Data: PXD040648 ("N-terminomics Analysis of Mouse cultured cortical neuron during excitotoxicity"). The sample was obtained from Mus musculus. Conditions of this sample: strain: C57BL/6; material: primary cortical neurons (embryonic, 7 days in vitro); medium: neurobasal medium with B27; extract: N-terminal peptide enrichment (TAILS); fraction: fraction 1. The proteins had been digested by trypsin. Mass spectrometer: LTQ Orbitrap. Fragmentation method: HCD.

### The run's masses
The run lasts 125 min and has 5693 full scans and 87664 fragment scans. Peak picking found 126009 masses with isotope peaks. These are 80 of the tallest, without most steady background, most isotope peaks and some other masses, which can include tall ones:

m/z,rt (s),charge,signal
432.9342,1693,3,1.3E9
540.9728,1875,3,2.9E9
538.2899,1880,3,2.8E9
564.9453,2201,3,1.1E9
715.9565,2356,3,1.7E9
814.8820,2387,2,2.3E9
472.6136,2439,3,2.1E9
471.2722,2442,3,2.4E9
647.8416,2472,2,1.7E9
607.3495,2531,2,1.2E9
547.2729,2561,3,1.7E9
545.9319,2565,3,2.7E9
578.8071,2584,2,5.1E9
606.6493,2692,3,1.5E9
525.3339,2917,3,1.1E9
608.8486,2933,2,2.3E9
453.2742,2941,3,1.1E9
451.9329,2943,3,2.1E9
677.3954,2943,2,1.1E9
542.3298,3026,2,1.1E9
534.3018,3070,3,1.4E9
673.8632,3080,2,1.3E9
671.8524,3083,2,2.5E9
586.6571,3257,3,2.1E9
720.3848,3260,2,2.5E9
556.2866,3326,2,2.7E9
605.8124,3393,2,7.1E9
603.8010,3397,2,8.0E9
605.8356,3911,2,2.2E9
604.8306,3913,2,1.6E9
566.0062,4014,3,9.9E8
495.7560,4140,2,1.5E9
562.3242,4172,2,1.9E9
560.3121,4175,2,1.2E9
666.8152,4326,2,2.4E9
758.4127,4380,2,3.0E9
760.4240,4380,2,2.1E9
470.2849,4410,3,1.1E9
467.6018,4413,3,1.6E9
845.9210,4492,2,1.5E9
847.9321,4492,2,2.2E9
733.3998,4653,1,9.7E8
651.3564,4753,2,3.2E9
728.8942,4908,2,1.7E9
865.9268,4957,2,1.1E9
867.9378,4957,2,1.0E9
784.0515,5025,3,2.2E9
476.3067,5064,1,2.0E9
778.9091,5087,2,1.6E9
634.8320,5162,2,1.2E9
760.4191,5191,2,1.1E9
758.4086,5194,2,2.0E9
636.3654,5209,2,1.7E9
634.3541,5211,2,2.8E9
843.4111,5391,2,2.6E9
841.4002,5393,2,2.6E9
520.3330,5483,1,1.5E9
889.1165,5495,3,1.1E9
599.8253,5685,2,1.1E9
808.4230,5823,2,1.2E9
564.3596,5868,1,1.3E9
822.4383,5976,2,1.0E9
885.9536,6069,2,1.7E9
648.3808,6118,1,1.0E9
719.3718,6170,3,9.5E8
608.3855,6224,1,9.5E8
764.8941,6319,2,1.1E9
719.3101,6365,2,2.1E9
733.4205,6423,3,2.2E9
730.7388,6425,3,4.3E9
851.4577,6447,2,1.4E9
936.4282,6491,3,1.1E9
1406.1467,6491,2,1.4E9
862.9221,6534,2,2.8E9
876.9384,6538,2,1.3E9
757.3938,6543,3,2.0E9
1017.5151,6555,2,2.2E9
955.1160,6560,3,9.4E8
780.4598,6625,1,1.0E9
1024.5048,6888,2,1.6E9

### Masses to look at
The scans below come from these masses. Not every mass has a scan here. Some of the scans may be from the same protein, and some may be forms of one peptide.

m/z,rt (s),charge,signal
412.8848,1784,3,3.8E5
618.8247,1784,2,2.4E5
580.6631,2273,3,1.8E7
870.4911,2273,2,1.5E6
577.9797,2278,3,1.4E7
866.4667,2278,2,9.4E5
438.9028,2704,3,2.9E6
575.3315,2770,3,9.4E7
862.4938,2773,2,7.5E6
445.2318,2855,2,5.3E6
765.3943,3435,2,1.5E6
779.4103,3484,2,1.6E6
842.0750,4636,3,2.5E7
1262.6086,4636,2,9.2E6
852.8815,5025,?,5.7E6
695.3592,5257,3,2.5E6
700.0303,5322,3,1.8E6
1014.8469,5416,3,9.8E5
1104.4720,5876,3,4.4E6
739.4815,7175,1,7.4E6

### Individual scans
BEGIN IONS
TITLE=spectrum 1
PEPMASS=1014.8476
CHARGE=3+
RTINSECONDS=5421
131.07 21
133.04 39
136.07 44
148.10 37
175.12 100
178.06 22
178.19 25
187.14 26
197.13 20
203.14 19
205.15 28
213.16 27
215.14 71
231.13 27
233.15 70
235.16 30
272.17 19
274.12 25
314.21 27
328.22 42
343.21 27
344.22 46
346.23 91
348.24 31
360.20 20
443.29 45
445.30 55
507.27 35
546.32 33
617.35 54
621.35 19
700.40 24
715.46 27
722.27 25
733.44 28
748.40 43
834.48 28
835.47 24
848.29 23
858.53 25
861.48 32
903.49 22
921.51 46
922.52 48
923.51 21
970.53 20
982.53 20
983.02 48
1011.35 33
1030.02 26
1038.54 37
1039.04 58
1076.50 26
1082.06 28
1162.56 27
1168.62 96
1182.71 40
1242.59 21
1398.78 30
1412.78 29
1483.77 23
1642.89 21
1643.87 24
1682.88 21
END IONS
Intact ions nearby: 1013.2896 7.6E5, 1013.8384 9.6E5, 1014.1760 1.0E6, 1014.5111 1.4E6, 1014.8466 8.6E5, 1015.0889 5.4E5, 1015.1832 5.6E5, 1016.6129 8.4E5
Explained peaks: 175.12 = y1 +R, 360.20 = y3 +GQ, 507.27 = y4 +F, 733.44 = y6 +LL, 834.48 = y7 +T, 921.51 = y8 +S, 1182.71 = y10 +TK[Dimethyl:2H(4)], 1398.78 = y12 +SE, 1038.54 = y18^2, 1082.06 = y19^2 +S, 235.16 = b2 +[Dimethyl:2H(4)]-TT, 348.24 = b3 +I, 903.49 = y8-18, 1030.02 = y18-17^2, 314.21 = internal TIV, 133.04 = C(cam) immonium, 136.07 = Y immonium, 922.52 = y8 isotope, 1039.04 = y18^2 isotope
ID: [Dimethyl:2H(4)]-TTIVIC[Carbamidomethyl]C[Carbamidomethyl]SPSSYNESETK[Dimethyl:2H(4)]STLLFGQR
Certainty: toss-up
From: Kinesin-1 heavy chain (Kif5b, Q61768), if the peptide is right

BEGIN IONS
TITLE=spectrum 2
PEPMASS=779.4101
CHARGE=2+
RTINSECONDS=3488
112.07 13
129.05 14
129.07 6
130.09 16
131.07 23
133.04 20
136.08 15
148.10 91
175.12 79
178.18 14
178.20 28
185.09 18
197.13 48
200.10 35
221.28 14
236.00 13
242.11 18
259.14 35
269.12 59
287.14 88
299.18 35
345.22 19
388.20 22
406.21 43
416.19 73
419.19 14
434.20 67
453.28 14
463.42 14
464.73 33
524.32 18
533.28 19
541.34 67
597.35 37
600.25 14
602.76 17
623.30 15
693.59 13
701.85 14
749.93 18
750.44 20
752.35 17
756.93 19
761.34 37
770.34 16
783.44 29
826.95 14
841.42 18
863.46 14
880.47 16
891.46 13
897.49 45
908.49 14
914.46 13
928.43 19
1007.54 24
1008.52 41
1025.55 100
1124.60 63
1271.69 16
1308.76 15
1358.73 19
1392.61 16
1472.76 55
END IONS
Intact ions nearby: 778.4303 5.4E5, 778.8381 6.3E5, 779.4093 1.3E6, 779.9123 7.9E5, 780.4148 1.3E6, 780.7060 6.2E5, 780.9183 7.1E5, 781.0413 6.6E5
Explained peaks: 175.12 = y1 +R, 345.22 = y3 +GL, 541.34 = y5 +PV, 783.44 = y7 +NQ, 897.49 = y8 +N, 1025.55 = y9 +Q, 1124.60 = y10 +V, 1271.69 = y11 +F, 1358.73 = y12 +S, 1472.76 = y14 +GG, 200.10 = b3 +[Dimethyl]-GGG, 287.14 = b4 +S, 434.20 = b5 +F, 533.28 = b6 +V, 524.32 = y5-17, 880.47 = y8-17, 1008.52 = y9-17, 269.12 = b4-18, 416.19 = b5-18, 259.14 = a4, 406.21 = a5, 197.13 = internal PV
ID: [Dimethyl]-GGGSFVQNNQPVGLR
Certainty: very likely
From: Kinesin-1 heavy chain (Kif5b, Q61768)

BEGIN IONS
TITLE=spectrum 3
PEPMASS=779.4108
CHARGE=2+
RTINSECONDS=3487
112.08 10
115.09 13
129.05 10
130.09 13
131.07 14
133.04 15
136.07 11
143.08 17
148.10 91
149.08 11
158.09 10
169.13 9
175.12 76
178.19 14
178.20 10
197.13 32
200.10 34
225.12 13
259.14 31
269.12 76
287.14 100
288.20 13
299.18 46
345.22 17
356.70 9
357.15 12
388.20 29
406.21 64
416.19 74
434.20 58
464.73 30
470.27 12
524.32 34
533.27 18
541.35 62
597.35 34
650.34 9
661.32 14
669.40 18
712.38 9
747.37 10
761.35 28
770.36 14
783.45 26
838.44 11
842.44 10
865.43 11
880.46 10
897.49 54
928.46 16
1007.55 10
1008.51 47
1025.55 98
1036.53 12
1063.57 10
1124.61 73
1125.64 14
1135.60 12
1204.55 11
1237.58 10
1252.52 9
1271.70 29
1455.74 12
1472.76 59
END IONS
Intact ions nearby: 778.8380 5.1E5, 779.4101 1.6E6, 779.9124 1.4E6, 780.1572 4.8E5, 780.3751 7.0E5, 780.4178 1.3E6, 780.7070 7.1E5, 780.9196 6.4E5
Same precursor as scan 2 and at about the same time. Recurring here: that scan's y3, y5, y7, y8, y9, y10, y11 and y14.
Explained peaks: 175.12 = y1 +R, 288.20 = y2 +L, 345.22 = y3 +G, 541.35 = y5 +PV, 669.40 = y6 +Q, 783.45 = y7 +N, 897.49 = y8 +N, 1025.55 = y9 +Q, 1124.61 = y10 +V, 1271.70 = y11 +F, 1472.76 = y14 +GGS, 143.08 = b2 +[Dimethyl]-GG, 200.10 = b3 +G, 287.14 = b4 +S, 434.20 = b5 +F, 533.27 = b6 +V, 158.09 = y1-17, 524.32 = y5-17, 880.46 = y8-17, 1008.51 = y9-17, 1455.74 = y14-17, 269.12 = b4-18, 416.19 = b5-18, 115.09 = a2, 259.14 = a4, 406.21 = a5, 169.13 = internal PV-28, 197.13 = internal PV, 357.15 = internal QNN
ID: [Dimethyl]-GGGSFVQNNQPVGLR
Certainty: very likely
From: Kinesin-1 heavy chain (Kif5b, Q61768)

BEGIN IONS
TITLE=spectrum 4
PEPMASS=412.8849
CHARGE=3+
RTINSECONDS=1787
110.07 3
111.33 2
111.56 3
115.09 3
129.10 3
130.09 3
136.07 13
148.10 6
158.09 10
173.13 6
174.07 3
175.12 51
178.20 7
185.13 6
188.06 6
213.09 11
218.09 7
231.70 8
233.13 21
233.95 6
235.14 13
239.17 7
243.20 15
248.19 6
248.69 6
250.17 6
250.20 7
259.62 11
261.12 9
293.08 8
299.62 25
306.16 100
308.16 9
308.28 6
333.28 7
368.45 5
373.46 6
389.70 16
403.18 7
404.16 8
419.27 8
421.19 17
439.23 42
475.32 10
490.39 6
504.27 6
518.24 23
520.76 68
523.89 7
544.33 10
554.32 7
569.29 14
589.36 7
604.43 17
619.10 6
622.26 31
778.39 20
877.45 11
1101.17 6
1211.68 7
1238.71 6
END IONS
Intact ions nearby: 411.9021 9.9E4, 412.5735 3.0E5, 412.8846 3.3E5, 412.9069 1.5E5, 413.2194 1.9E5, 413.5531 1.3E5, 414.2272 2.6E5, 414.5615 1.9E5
Explained peaks: 175.12 = y1 +R, 622.26 = y5, 778.39 = y6 +K[Dimethyl], 389.70 = y6^2, 877.45 = y7 +V, 439.23 = y7^2, 520.76 = y8^2 +Y, 569.29 = y9^2 +P, 158.09 = y1-17, 136.07 = Y immonium
ID: VPYVK[Dimethyl]GC[Carbamidomethyl]TER
Certainty: very likely
From: Kinesin-1 heavy chain (Kif5b, Q61768) (or a close relative)

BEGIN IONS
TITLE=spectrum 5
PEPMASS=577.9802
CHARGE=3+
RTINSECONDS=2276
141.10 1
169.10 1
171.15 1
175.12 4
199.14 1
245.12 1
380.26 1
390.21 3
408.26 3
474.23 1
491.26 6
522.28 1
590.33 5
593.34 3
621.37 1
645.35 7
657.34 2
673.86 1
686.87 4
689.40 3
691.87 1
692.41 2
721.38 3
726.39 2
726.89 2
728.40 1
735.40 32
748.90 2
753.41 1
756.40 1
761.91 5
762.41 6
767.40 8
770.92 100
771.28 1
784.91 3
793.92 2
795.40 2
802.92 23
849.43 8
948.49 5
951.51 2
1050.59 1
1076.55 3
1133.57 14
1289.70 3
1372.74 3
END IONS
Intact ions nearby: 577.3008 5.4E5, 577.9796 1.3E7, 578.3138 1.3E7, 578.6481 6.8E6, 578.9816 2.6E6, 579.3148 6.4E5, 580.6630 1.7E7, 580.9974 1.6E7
Explained peaks: 175.12 = y1 +R, 390.21 = y4 +GAS, 491.26 = y5 +T, 590.33 = y6 +V, 689.40 = y7 +V, 849.43 = y8 +C[Carbamidomethyl], 948.49 = y9 +V, 1076.55 = y10 +Q, 1133.57 = y11 +G, 1289.70 = y12 +K[Dimethyl], 645.35 = y12^2, 767.40 = y14^2 +PM[Oxidation], 802.92 = y15^2 +A, 199.14 = b2 +[Dimethyl]-VA, 245.12 = y2-17, 474.23 = y5-17, 1372.74 = y13-64, 735.40 = y14-64^2, 770.92 = y15-64^2, 793.92 = y15-18^2, 691.87 = b13-17^2, 726.89 = b14-18^2, 171.15 = a2
ID: [Dimethyl]-VAPM[Oxidation]K[Dimethyl]GQVC[Carbamidomethyl]VVTGASR
Certainty: very likely
From: Dehydrogenase/reductase SDR family member 1 (Dhrs1, Q99L04)

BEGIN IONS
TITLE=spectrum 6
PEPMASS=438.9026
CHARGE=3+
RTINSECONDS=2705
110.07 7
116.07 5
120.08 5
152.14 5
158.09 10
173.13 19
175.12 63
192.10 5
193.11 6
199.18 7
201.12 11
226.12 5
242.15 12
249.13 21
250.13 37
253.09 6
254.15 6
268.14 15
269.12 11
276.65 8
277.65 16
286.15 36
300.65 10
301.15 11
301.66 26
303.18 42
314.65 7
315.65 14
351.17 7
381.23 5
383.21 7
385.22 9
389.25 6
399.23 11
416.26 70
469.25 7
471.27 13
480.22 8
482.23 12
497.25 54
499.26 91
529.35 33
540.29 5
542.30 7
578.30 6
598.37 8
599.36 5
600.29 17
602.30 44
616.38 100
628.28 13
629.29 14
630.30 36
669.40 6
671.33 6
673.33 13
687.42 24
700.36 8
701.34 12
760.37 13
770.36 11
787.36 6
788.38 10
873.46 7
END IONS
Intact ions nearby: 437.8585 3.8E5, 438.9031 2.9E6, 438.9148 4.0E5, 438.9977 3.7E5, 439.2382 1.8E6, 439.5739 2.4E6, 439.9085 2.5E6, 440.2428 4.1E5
Explained peaks: 175.12 = y1 +R, 303.18 = y2 +Q, 416.26 = y3 +I, 529.35 = y4 +L, 616.38 = y5 +S, 687.42 = y6 +A, 383.21 = b3 +PRD[Methyl], 192.10 = b3^2, 497.25 = b4 +N, 249.13 = b4^2, 628.28 = b5 +M, 314.65 = b5^2, 158.09 = y1-17, 286.15 = y2-17, 399.23 = y3-17, 598.37 = y5-18, 599.36 = y5-17, 669.40 = y6-18, 480.22 = b4-17, 469.25 = a4, 600.29 = a5, 173.13 = internal SL-28, 201.12 = internal SL, 242.15 = internal IQ
ID: PRD[Methyl]NMASLIQR
Certainty: likely
Close rivals: PR[Methyl]DNMASLIQR - long shot
From: 2-aminoethanethiol dioxygenase (Ado, Q6PDY2)

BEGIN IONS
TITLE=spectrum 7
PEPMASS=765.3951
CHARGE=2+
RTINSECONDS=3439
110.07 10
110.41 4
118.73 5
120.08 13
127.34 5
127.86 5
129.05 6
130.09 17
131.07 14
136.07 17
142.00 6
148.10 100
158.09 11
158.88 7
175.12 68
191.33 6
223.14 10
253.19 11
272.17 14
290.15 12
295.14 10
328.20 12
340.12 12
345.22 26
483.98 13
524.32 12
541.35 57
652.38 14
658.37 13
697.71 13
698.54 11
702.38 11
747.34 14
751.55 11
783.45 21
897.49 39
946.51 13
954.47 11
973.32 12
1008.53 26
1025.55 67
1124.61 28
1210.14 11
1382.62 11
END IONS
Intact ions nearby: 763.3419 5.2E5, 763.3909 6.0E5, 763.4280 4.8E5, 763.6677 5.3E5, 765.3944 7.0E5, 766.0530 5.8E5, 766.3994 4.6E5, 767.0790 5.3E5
Compared with scan 2, the neutral mass is about 28.03 Da lighter. Recurring here: scan 2's y1, y3, y5, y8, y9 and y10.
Explained peaks: 175.12 = y1 +R, 345.22 = y3 +GL, 541.35 = y5 +PV, 897.49 = y8 +NNQ, 1025.55 = y9 +Q, 1124.61 = y10 +V, 747.34 = b8, 158.09 = y1-17, 652.38 = y6-17, 120.08 = F immonium
ID: GGGSFVQNNQPVGLR
Certainty: near certain
From: Kinesin-1 heavy chain (Kif5b, Q61768)

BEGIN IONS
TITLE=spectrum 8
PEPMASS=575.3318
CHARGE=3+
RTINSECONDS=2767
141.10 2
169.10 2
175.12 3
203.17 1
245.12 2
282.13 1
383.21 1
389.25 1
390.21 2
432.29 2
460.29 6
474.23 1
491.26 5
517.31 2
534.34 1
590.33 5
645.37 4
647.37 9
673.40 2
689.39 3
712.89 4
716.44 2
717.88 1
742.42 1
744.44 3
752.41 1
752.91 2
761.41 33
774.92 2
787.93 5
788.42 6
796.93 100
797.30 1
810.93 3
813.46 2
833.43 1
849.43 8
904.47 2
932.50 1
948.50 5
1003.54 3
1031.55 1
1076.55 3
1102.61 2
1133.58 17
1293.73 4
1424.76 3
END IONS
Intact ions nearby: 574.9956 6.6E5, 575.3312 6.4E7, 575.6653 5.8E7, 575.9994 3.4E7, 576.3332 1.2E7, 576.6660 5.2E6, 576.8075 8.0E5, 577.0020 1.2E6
Against scan 5, the neutral mass is about 7.95 Da lighter. The peaks in common include that scan's y4, y5, y6, y7, y8, y9, y10 and y11.
Explained peaks: 175.12 = y1 +R, 390.21 = y4 +GAS, 491.26 = y5 +T, 590.33 = y6 +V, 689.39 = y7 +V, 849.43 = y8 +C[Carbamidomethyl], 948.50 = y9 +V, 1076.55 = y10 +Q, 1133.58 = y11 +G, 1293.73 = y12 +K[Dimethyl:2H(4)], 647.37 = y12^2, 1424.76 = y13 +M, 712.89 = y13^2, 761.41 = y14^2 +P, 796.93 = y15^2 +A, 203.17 = b2 +[Dimethyl:2H(4)]-VA, 245.12 = y2-17, 474.23 = y5-17, 752.41 = y14-18^2, 752.91 = y14-17^2, 787.93 = y15-18^2, 788.42 = y15-17^2, 141.10 = internal AP-28, 169.10 = internal AP, 389.25 = internal PMK[Dimethyl:2H(4)], 460.29 = internal APMK[Dimethyl:2H(4)], 673.40 = internal PMK[Dimethyl:2H(4)]GQV
ID: [Dimethyl:2H(4)]-VAPMK[Dimethyl:2H(4)]GQVC[Carbamidomethyl]VVTGASR
Certainty: very likely
From: Dehydrogenase/reductase SDR family member 1 (Dhrs1, Q99L04)

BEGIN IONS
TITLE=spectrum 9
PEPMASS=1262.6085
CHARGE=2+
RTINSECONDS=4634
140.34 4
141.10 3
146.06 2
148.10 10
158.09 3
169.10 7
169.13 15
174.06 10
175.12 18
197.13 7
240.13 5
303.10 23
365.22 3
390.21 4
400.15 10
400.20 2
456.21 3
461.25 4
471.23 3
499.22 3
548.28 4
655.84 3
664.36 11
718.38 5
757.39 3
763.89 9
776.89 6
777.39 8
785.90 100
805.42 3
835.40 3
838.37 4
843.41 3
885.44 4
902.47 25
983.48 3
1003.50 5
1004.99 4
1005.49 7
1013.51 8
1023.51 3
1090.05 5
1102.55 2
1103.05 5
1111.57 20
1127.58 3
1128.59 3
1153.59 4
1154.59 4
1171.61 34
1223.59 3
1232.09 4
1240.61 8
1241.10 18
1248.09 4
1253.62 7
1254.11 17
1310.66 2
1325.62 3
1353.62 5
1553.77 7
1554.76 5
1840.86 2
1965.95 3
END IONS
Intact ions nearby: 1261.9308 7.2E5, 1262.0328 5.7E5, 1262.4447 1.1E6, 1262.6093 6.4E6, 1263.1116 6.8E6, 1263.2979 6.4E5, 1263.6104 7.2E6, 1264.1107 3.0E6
Explained peaks: 175.12 = y1 +R, 390.21 = y3 +SQ, 461.25 = y4 +A, 548.28 = y5 +S, 718.38 = y7 +GL, 805.42 = y8 +S, 902.47 = y9 +P, 1003.50 = y10 +T, 1171.61 = y12 +PA, 664.36 = y13^2 +R, 757.39 = y15^2 +GE, 785.90 = y16^2 +G, 843.41 = y17^2 +D, 1013.51 = y21^2, 1111.57 = y23^2 +PV, 174.06 = b1 +[Acetyl]-M, 303.10 = b2 +E, 400.15 = b3 +P, 499.22 = b4 +V, 1353.62 = b13, 158.09 = y1-17, 885.44 = y9-17, 1153.59 = y12-18, 1154.59 = y12-17, 1310.66 = y13-17, 655.84 = y13-17^2, 1553.77 = y16-17, 776.89 = y16-18^2, 777.39 = y16-17^2, 1840.86 = y19-17, 1004.99 = y21-17^2, 1102.55 = y23-18^2, 1103.05 = y23-17^2, 146.06 = a1, 471.23 = a4, 1325.62 = a13, 1253.62 = parent-18^2, 1254.11 = parent-17^2, 141.10 = internal PA-28, 169.10 = internal PA, 169.13 = internal PV-28, 197.13 = internal PV, 240.13 = internal PAA, 365.22 = internal PVPA, 400.20 = internal GGER, 456.21 = internal PAATD, 1005.49 = y21-17^2 isotope
ID: [Acetyl]-MEPVPAATDGGERPATPSGLSASQR
Certainty: near certain
From: Guided entry of tail-anchored proteins factor CAMLG (Camlg, P49070)

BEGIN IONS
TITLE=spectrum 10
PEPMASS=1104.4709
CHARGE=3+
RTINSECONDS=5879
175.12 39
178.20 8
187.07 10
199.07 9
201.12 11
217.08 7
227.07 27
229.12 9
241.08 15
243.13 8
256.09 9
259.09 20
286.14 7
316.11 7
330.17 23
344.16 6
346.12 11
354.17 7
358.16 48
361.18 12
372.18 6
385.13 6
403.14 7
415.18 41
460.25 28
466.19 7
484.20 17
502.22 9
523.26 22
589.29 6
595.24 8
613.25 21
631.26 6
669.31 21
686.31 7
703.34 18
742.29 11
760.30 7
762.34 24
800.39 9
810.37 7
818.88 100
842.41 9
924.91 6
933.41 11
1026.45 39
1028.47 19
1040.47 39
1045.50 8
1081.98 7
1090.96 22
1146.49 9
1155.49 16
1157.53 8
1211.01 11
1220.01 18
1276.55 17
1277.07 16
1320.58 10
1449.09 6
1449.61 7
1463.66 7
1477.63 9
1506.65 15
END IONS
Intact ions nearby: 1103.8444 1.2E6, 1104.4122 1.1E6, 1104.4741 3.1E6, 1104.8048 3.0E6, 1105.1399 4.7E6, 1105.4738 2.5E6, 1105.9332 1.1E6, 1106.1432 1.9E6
Explained peaks: 175.12 = y1 +R, 361.18 = y3 +GE, 460.25 = y4 +V, 589.29 = y5 +E, 703.34 = y6 +N, 1045.50 = y9 +GER, 523.26 = y9^2, 669.31 = y11^2 +YE, 762.34 = y13^2 +GE, 818.88 = y14^2 +L, 933.41 = y16^2 +ND, 1026.45 = y18^2 +GE, 1090.96 = y19^2 +E, 1155.49 = y20^2 +E, 1220.01 = y21^2 +E, 1276.55 = y22^2 +L, 1477.63 = y26^2, 358.16 = b3 +[Acetyl]-SDL, 415.18 = b4 +G, 502.22 = b5 +S, 631.26 = b6 +E, 760.30 = b7 +E, 344.16 = y3-17, 686.31 = y6-17, 842.41 = y7-17, 1028.47 = y9-17, 1157.53 = y10-17, 1320.58 = y11-17, 1449.61 = y12-17, 1506.65 = y13-17, 810.37 = y14-17^2, 924.91 = y16-17^2, 1081.98 = y19-18^2, 1146.49 = y20-18^2, 1211.01 = y21-18^2, 227.07 = b2-18, 484.20 = b5-18, 613.25 = b6-18, 742.29 = b7-18, 217.08 = a2, 330.17 = a3, 187.07 = internal EG, 201.12 = internal DL-28, 229.12 = internal DL, 241.08 = internal EE-18, 243.13 = internal EL, 259.09 = internal EE, 286.14 = internal DLG, 316.11 = internal EEG, 346.12 = internal SEE, 354.17 = internal EEL-18, 372.18 = internal EEL, 403.14 = internal GSEE
ID: [Acetyl]-SDLGSEELEEEGENDLGEYEGERNEVGER
Certainty: near certain
From: Radial spoke head 1 homolog (Rsph1, Q8VIG3)

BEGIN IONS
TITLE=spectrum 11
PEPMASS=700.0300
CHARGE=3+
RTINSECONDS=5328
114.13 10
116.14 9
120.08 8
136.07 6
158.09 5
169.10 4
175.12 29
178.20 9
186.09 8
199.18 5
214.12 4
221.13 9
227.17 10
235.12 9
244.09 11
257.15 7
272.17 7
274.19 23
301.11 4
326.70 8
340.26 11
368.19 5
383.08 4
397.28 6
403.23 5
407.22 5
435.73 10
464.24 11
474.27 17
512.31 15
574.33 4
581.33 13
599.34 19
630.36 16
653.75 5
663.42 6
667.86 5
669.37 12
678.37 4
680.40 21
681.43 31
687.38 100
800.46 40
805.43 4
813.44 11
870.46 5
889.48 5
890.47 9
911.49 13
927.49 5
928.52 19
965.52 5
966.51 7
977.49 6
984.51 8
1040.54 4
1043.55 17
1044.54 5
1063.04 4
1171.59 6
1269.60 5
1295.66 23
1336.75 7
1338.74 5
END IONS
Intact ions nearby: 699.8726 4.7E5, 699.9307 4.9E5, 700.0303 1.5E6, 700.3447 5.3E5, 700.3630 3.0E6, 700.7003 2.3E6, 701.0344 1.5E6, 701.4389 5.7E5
Explained peaks: 175.12 = y1 +R, 274.19 = y2 +V, 403.23 = y3 +E, 474.27 = y4 +A, 630.36 = y6 +GV, 687.38 = y7 +G, 800.46 = y8 +L, 928.52 = y9 +Q, 1043.55 = y10 +D, 1171.59 = y12 +GA, 227.17 = b2 +[Dimethyl]-VV, 340.26 = b3 +L, 397.28 = b4 +G, 512.31 = b5 +D, 599.34 = b6 +S, 813.44 = b8 +VD, 870.46 = b9 +G, 927.49 = b10 +G, 984.51 = b11 +G, 158.09 = y1-17, 669.37 = y7-18, 911.49 = y9-17, 977.49 = y21-17^2, 581.33 = b6-18, 680.40 = b7-18, 199.18 = a2, 186.09 = internal GGA, 214.12 = internal GGV, 244.09 = internal DQ, 301.11 = internal GGAD
ID: [Dimethyl]-VVLGDSVDGGGADQLGGVAEVR
Certainty: very likely
From: Guided entry of tail-anchored proteins factor CAMLG (Camlg, P49070)

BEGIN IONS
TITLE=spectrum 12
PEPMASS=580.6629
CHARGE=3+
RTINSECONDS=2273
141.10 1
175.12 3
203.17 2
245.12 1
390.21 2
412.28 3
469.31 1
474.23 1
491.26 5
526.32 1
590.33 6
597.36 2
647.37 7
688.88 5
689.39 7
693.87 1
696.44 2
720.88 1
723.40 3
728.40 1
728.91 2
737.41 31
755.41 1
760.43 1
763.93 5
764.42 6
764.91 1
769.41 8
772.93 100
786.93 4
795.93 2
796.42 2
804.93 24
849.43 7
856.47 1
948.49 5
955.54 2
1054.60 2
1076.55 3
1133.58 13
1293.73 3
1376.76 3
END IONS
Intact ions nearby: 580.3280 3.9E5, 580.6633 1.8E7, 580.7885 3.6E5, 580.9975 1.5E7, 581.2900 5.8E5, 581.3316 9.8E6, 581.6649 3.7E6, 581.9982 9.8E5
Compared with scan 8, this peptide measures about 15.99 Da heavier. Recurring here: scan 8's y6, y7, y8, y9, y10, y11, y12 and y12^2. Shifted by that mass, divided by the ion's charge: scan 8's y13^2 to 720.88, y14^2 to 769.41, y15^2 to 804.93.
Explained peaks: 175.12 = y1 +R, 390.21 = y4 +GAS, 491.26 = y5 +T, 590.33 = y6 +V, 689.39 = y7 +V, 849.43 = y8 +C[Carbamidomethyl], 948.49 = y9 +V, 1076.55 = y10 +Q, 1133.58 = y11 +G, 1293.73 = y12 +K[Dimethyl:2H(4)], 647.37 = y12^2, 720.88 = y13^2 +M[Oxidation], 769.41 = y14^2 +P, 804.93 = y15^2 +A, 203.17 = b2 +[Dimethyl:2H(4)]-VA, 245.12 = y2-17, 474.23 = y5-17, 1376.76 = y13-64, 688.88 = y13-64^2, 737.41 = y14-64^2, 772.93 = y15-64^2, 795.93 = y15-18^2, 796.42 = y15-17^2
ID: [Dimethyl:2H(4)]-VAPM[Oxidation]K[Dimethyl:2H(4)]GQVC[Carbamidomethyl]VVTGASR
Certainty: very likely
From: Dehydrogenase/reductase SDR family member 1 (Dhrs1, Q99L04)

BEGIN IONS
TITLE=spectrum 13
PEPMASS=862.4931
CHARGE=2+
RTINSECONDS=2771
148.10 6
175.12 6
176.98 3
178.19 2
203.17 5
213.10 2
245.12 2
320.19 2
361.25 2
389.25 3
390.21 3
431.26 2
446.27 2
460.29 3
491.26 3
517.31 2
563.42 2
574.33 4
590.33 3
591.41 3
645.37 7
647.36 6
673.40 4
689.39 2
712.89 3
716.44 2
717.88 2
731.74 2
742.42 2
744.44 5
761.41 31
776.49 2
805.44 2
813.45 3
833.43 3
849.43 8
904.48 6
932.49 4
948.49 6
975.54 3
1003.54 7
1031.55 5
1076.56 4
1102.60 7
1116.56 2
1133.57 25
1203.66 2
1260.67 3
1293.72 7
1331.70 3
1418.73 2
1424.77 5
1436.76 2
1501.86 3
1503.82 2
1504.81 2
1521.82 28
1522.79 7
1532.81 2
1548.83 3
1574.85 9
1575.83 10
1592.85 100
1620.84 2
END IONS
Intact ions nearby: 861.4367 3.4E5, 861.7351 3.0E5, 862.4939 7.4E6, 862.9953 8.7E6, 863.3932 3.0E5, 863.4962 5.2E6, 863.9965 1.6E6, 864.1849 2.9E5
Same neutral mass as scan 8, at another charge and at about the same time. The peaks in common include scan 8's y9, y10, y11, y12, y12^2, y13, y13^2 and y14^2.
Explained peaks: 175.12 = y1 +R, 390.21 = y4 +GAS, 491.26 = y5 +T, 590.33 = y6 +V, 689.39 = y7 +V, 849.43 = y8 +C[Carbamidomethyl], 948.49 = y9 +V, 1076.56 = y10 +Q, 1133.57 = y11 +G, 1293.72 = y12 +K[Dimethyl:2H(4)], 647.36 = y12^2, 1424.77 = y13 +M, 712.89 = y13^2, 1521.82 = y14 +P, 761.41 = y14^2, 1592.85 = y15 +A, 203.17 = b2 +[Dimethyl:2H(4)]-VA, 431.26 = b4 +PM, 591.41 = b5 +K[Dimethyl:2H(4)], 776.49 = b7 +GQ, 245.12 = y2-17, 1574.85 = y15-18, 1575.83 = y15-17, 563.42 = a5, 389.25 = internal PMK[Dimethyl:2H(4)], 446.27 = internal PMK[Dimethyl:2H(4)]G, 460.29 = internal APMK[Dimethyl:2H(4)], 574.33 = internal PMK[Dimethyl:2H(4)]GQ, 673.40 = internal PMK[Dimethyl:2H(4)]GQV
ID: [Dimethyl:2H(4)]-VAPMK[Dimethyl:2H(4)]GQVC[Carbamidomethyl]VVTGASR
Certainty: very likely
From: Dehydrogenase/reductase SDR family member 1 (Dhrs1, Q99L04)

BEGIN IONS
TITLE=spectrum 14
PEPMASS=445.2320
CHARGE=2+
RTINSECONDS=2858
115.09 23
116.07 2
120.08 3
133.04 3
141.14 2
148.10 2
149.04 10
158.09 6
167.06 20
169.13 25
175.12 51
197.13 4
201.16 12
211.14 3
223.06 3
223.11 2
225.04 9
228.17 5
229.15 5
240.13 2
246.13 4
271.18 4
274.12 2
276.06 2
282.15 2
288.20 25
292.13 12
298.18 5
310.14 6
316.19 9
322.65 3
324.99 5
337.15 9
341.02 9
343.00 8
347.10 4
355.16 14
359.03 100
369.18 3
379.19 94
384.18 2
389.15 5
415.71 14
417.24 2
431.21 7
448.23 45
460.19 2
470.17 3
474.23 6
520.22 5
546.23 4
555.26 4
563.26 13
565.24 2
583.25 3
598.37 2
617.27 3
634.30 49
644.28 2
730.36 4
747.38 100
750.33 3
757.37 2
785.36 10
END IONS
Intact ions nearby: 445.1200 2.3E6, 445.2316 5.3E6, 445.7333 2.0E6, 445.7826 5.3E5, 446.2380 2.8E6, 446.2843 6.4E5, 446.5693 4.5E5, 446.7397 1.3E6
Explained peaks: 175.12 = y1 +R, 288.20 = y2 +L, 448.23 = y3 +C[Carbamidomethyl], 563.26 = y4 +D, 634.30 = y5 +A, 747.38 = y6 +L, 158.09 = y1-17, 271.18 = y2-17, 431.21 = y3-17, 546.23 = y4-17, 617.27 = y5-17, 730.36 = y6-17, 115.09 = a1, 228.17 = a2, 246.13 = internal C[Carbamidomethyl]L-28, 274.12 = internal C[Carbamidomethyl]L, 276.06 = internal DC[Carbamidomethyl], 347.10 = internal ADC[Carbamidomethyl], 389.15 = internal DC[Carbamidomethyl]L, 460.19 = internal LADC[Carbamidomethyl], 133.04 = C(cam) immonium
ID: [Dimethyl]-NLADC[Carbamidomethyl]LR
Certainty: very likely
From: Proteasome subunit beta type-2 (Psmb2, Q9R1P3)

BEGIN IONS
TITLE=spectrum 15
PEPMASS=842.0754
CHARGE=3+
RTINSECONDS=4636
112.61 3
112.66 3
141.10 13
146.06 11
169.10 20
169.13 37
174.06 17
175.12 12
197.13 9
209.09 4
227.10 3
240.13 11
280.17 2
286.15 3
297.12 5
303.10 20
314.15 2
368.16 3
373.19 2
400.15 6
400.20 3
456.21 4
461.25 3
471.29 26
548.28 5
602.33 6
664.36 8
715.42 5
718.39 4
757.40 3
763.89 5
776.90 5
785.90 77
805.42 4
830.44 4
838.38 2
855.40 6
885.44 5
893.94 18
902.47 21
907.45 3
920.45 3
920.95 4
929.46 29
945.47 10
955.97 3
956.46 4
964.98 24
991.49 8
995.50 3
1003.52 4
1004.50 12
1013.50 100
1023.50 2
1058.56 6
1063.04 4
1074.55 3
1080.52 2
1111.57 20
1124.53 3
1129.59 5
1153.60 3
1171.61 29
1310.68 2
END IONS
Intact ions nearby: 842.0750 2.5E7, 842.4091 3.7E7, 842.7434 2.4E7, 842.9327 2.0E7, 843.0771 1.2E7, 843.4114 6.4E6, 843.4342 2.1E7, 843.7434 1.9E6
Same neutral mass as scan 9, at another charge and at about the same time. The peaks in common include scan 9's y9, y10, y12, y13^2, y15^2, y16^2, y21^2 and y23^2.
Explained peaks: 175.12 = y1 +R, 461.25 = y4 +ASQ, 548.28 = y5 +S, 718.39 = y7 +GL, 805.42 = y8 +S, 902.47 = y9 +P, 1003.52 = y10 +T, 1074.55 = y11 +A, 1171.61 = y12 +P, 664.36 = y13^2 +R, 757.40 = y15^2 +GE, 785.90 = y16^2 +G, 893.94 = y18^2 +TD, 929.46 = y19^2 +A, 964.98 = y20^2 +A, 1013.50 = y21^2 +P, 1063.04 = y22^2 +V, 1111.57 = y23^2 +P, 174.06 = b1 +[Acetyl]-M, 303.10 = b2 +E, 286.15 = y2-17, 373.19 = y3-17, 885.44 = y9-17, 1153.60 = y12-18, 1310.68 = y13-17, 776.90 = y16-18^2, 920.45 = y19-18^2, 920.95 = y19-17^2, 955.97 = y20-18^2, 956.46 = y20-17^2, 1004.50 = y21-18^2, 146.06 = a1, 141.10 = internal PA-28, 169.10 = internal PA, 169.13 = internal PV-28, 197.13 = internal PV, 209.09 = internal EP-18, 227.10 = internal EP, 240.13 = internal PAA, 456.21 = internal PAATD
ID: [Acetyl]-MEPVPAATDGGERPATPSGLSASQR
Certainty: near certain
From: Guided entry of tail-anchored proteins factor CAMLG (Camlg, P49070)

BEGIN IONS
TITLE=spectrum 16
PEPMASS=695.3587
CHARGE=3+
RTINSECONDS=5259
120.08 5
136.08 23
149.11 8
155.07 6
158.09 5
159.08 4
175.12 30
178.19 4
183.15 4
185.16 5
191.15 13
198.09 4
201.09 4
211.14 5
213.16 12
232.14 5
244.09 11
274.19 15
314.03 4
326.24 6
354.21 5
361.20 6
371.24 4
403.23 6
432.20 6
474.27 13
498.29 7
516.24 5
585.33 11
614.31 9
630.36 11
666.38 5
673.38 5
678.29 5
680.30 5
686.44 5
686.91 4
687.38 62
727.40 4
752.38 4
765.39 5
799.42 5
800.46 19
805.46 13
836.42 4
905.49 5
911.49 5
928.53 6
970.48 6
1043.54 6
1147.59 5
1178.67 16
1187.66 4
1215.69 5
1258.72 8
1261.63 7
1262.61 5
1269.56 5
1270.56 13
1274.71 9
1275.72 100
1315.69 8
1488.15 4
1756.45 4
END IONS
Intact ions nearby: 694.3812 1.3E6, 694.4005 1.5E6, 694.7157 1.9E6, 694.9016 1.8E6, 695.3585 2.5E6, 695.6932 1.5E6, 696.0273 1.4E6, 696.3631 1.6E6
Explained peaks: none
ID: not identified

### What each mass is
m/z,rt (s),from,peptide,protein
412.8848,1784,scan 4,VPYVK[Dimethyl]GC[Carbamidomethyl]TER,Kif5b (or a close relative)
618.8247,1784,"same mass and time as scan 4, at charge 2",VPYVK[Dimethyl]GC[Carbamidomethyl]TER,Kif5b (or a close relative)
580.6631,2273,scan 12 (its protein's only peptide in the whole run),[Dimethyl:2H(4)]-VAPM[Oxidation]K[Dimethyl:2H(4)]GQVC[Carbamidomethyl]VVTGASR,Dhrs1 (rests on one peptide)
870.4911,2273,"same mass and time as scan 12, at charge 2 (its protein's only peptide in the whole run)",[Dimethyl:2H(4)]-VAPM[Oxidation]K[Dimethyl:2H(4)]GQVC[Carbamidomethyl]VVTGASR,Dhrs1 (rests on one peptide)
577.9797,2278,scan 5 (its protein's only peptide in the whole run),[Dimethyl]-VAPM[Oxidation]K[Dimethyl]GQVC[Carbamidomethyl]VVTGASR,Dhrs1 (rests on one peptide)
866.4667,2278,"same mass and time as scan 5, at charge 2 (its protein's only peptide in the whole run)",[Dimethyl]-VAPM[Oxidation]K[Dimethyl]GQVC[Carbamidomethyl]VVTGASR,Dhrs1 (rests on one peptide)
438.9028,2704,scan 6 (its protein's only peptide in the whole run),PRD[Methyl]NMASLIQR (site uncertain),Ado (rests on one peptide)
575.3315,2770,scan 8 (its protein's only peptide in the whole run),[Dimethyl:2H(4)]-VAPMK[Dimethyl:2H(4)]GQVC[Carbamidomethyl]VVTGASR,Dhrs1 (rests on one peptide)
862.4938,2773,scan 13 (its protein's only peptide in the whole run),[Dimethyl:2H(4)]-VAPMK[Dimethyl:2H(4)]GQVC[Carbamidomethyl]VVTGASR,Dhrs1 (rests on one peptide)
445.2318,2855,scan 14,[Dimethyl]-NLADC[Carbamidomethyl]LR,Psmb2
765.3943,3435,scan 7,GGGSFVQNNQPVGLR,Kif5b
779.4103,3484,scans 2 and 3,[Dimethyl]-GGGSFVQNNQPVGLR,Kif5b
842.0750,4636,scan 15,[Acetyl]-MEPVPAATDGGERPATPSGLSASQR,Camlg
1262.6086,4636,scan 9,[Acetyl]-MEPVPAATDGGERPATPSGLSASQR,Camlg
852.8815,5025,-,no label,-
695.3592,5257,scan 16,no label,-
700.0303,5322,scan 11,[Dimethyl]-VVLGDSVDGGGADQLGGVAEVR,Camlg
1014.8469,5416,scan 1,[Dimethyl:2H(4)]-TTIVIC[Carbamidomethyl]C[Carbamidomethyl]SPSSYNESETK[Dimethyl:2H(4)]STLLFGQR (only a guess),"Kif5b, if the peptide is right"
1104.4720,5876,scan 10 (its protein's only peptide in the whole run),[Acetyl]-SDLGSEELEEEGENDLGEYEGERNEVGER,Rsph1 (rests on one peptide)
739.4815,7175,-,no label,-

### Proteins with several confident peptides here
- Scans 2, 3, 4 and 7: 2 peptides of Kinesin-1 heavy chain (Kif5b, Q61768). These scans cover residues 162-171 and 942-956 of its 963 residues. 1 of the peptides could also come from a close relative. Scan 1 may belong here too.
- Scans 9, 11 and 15: 2 peptides of Guided entry of tail-anchored proteins factor CAMLG (Camlg, P49070). These scans cover residues 1-25 and 83-104 of its 294 residues.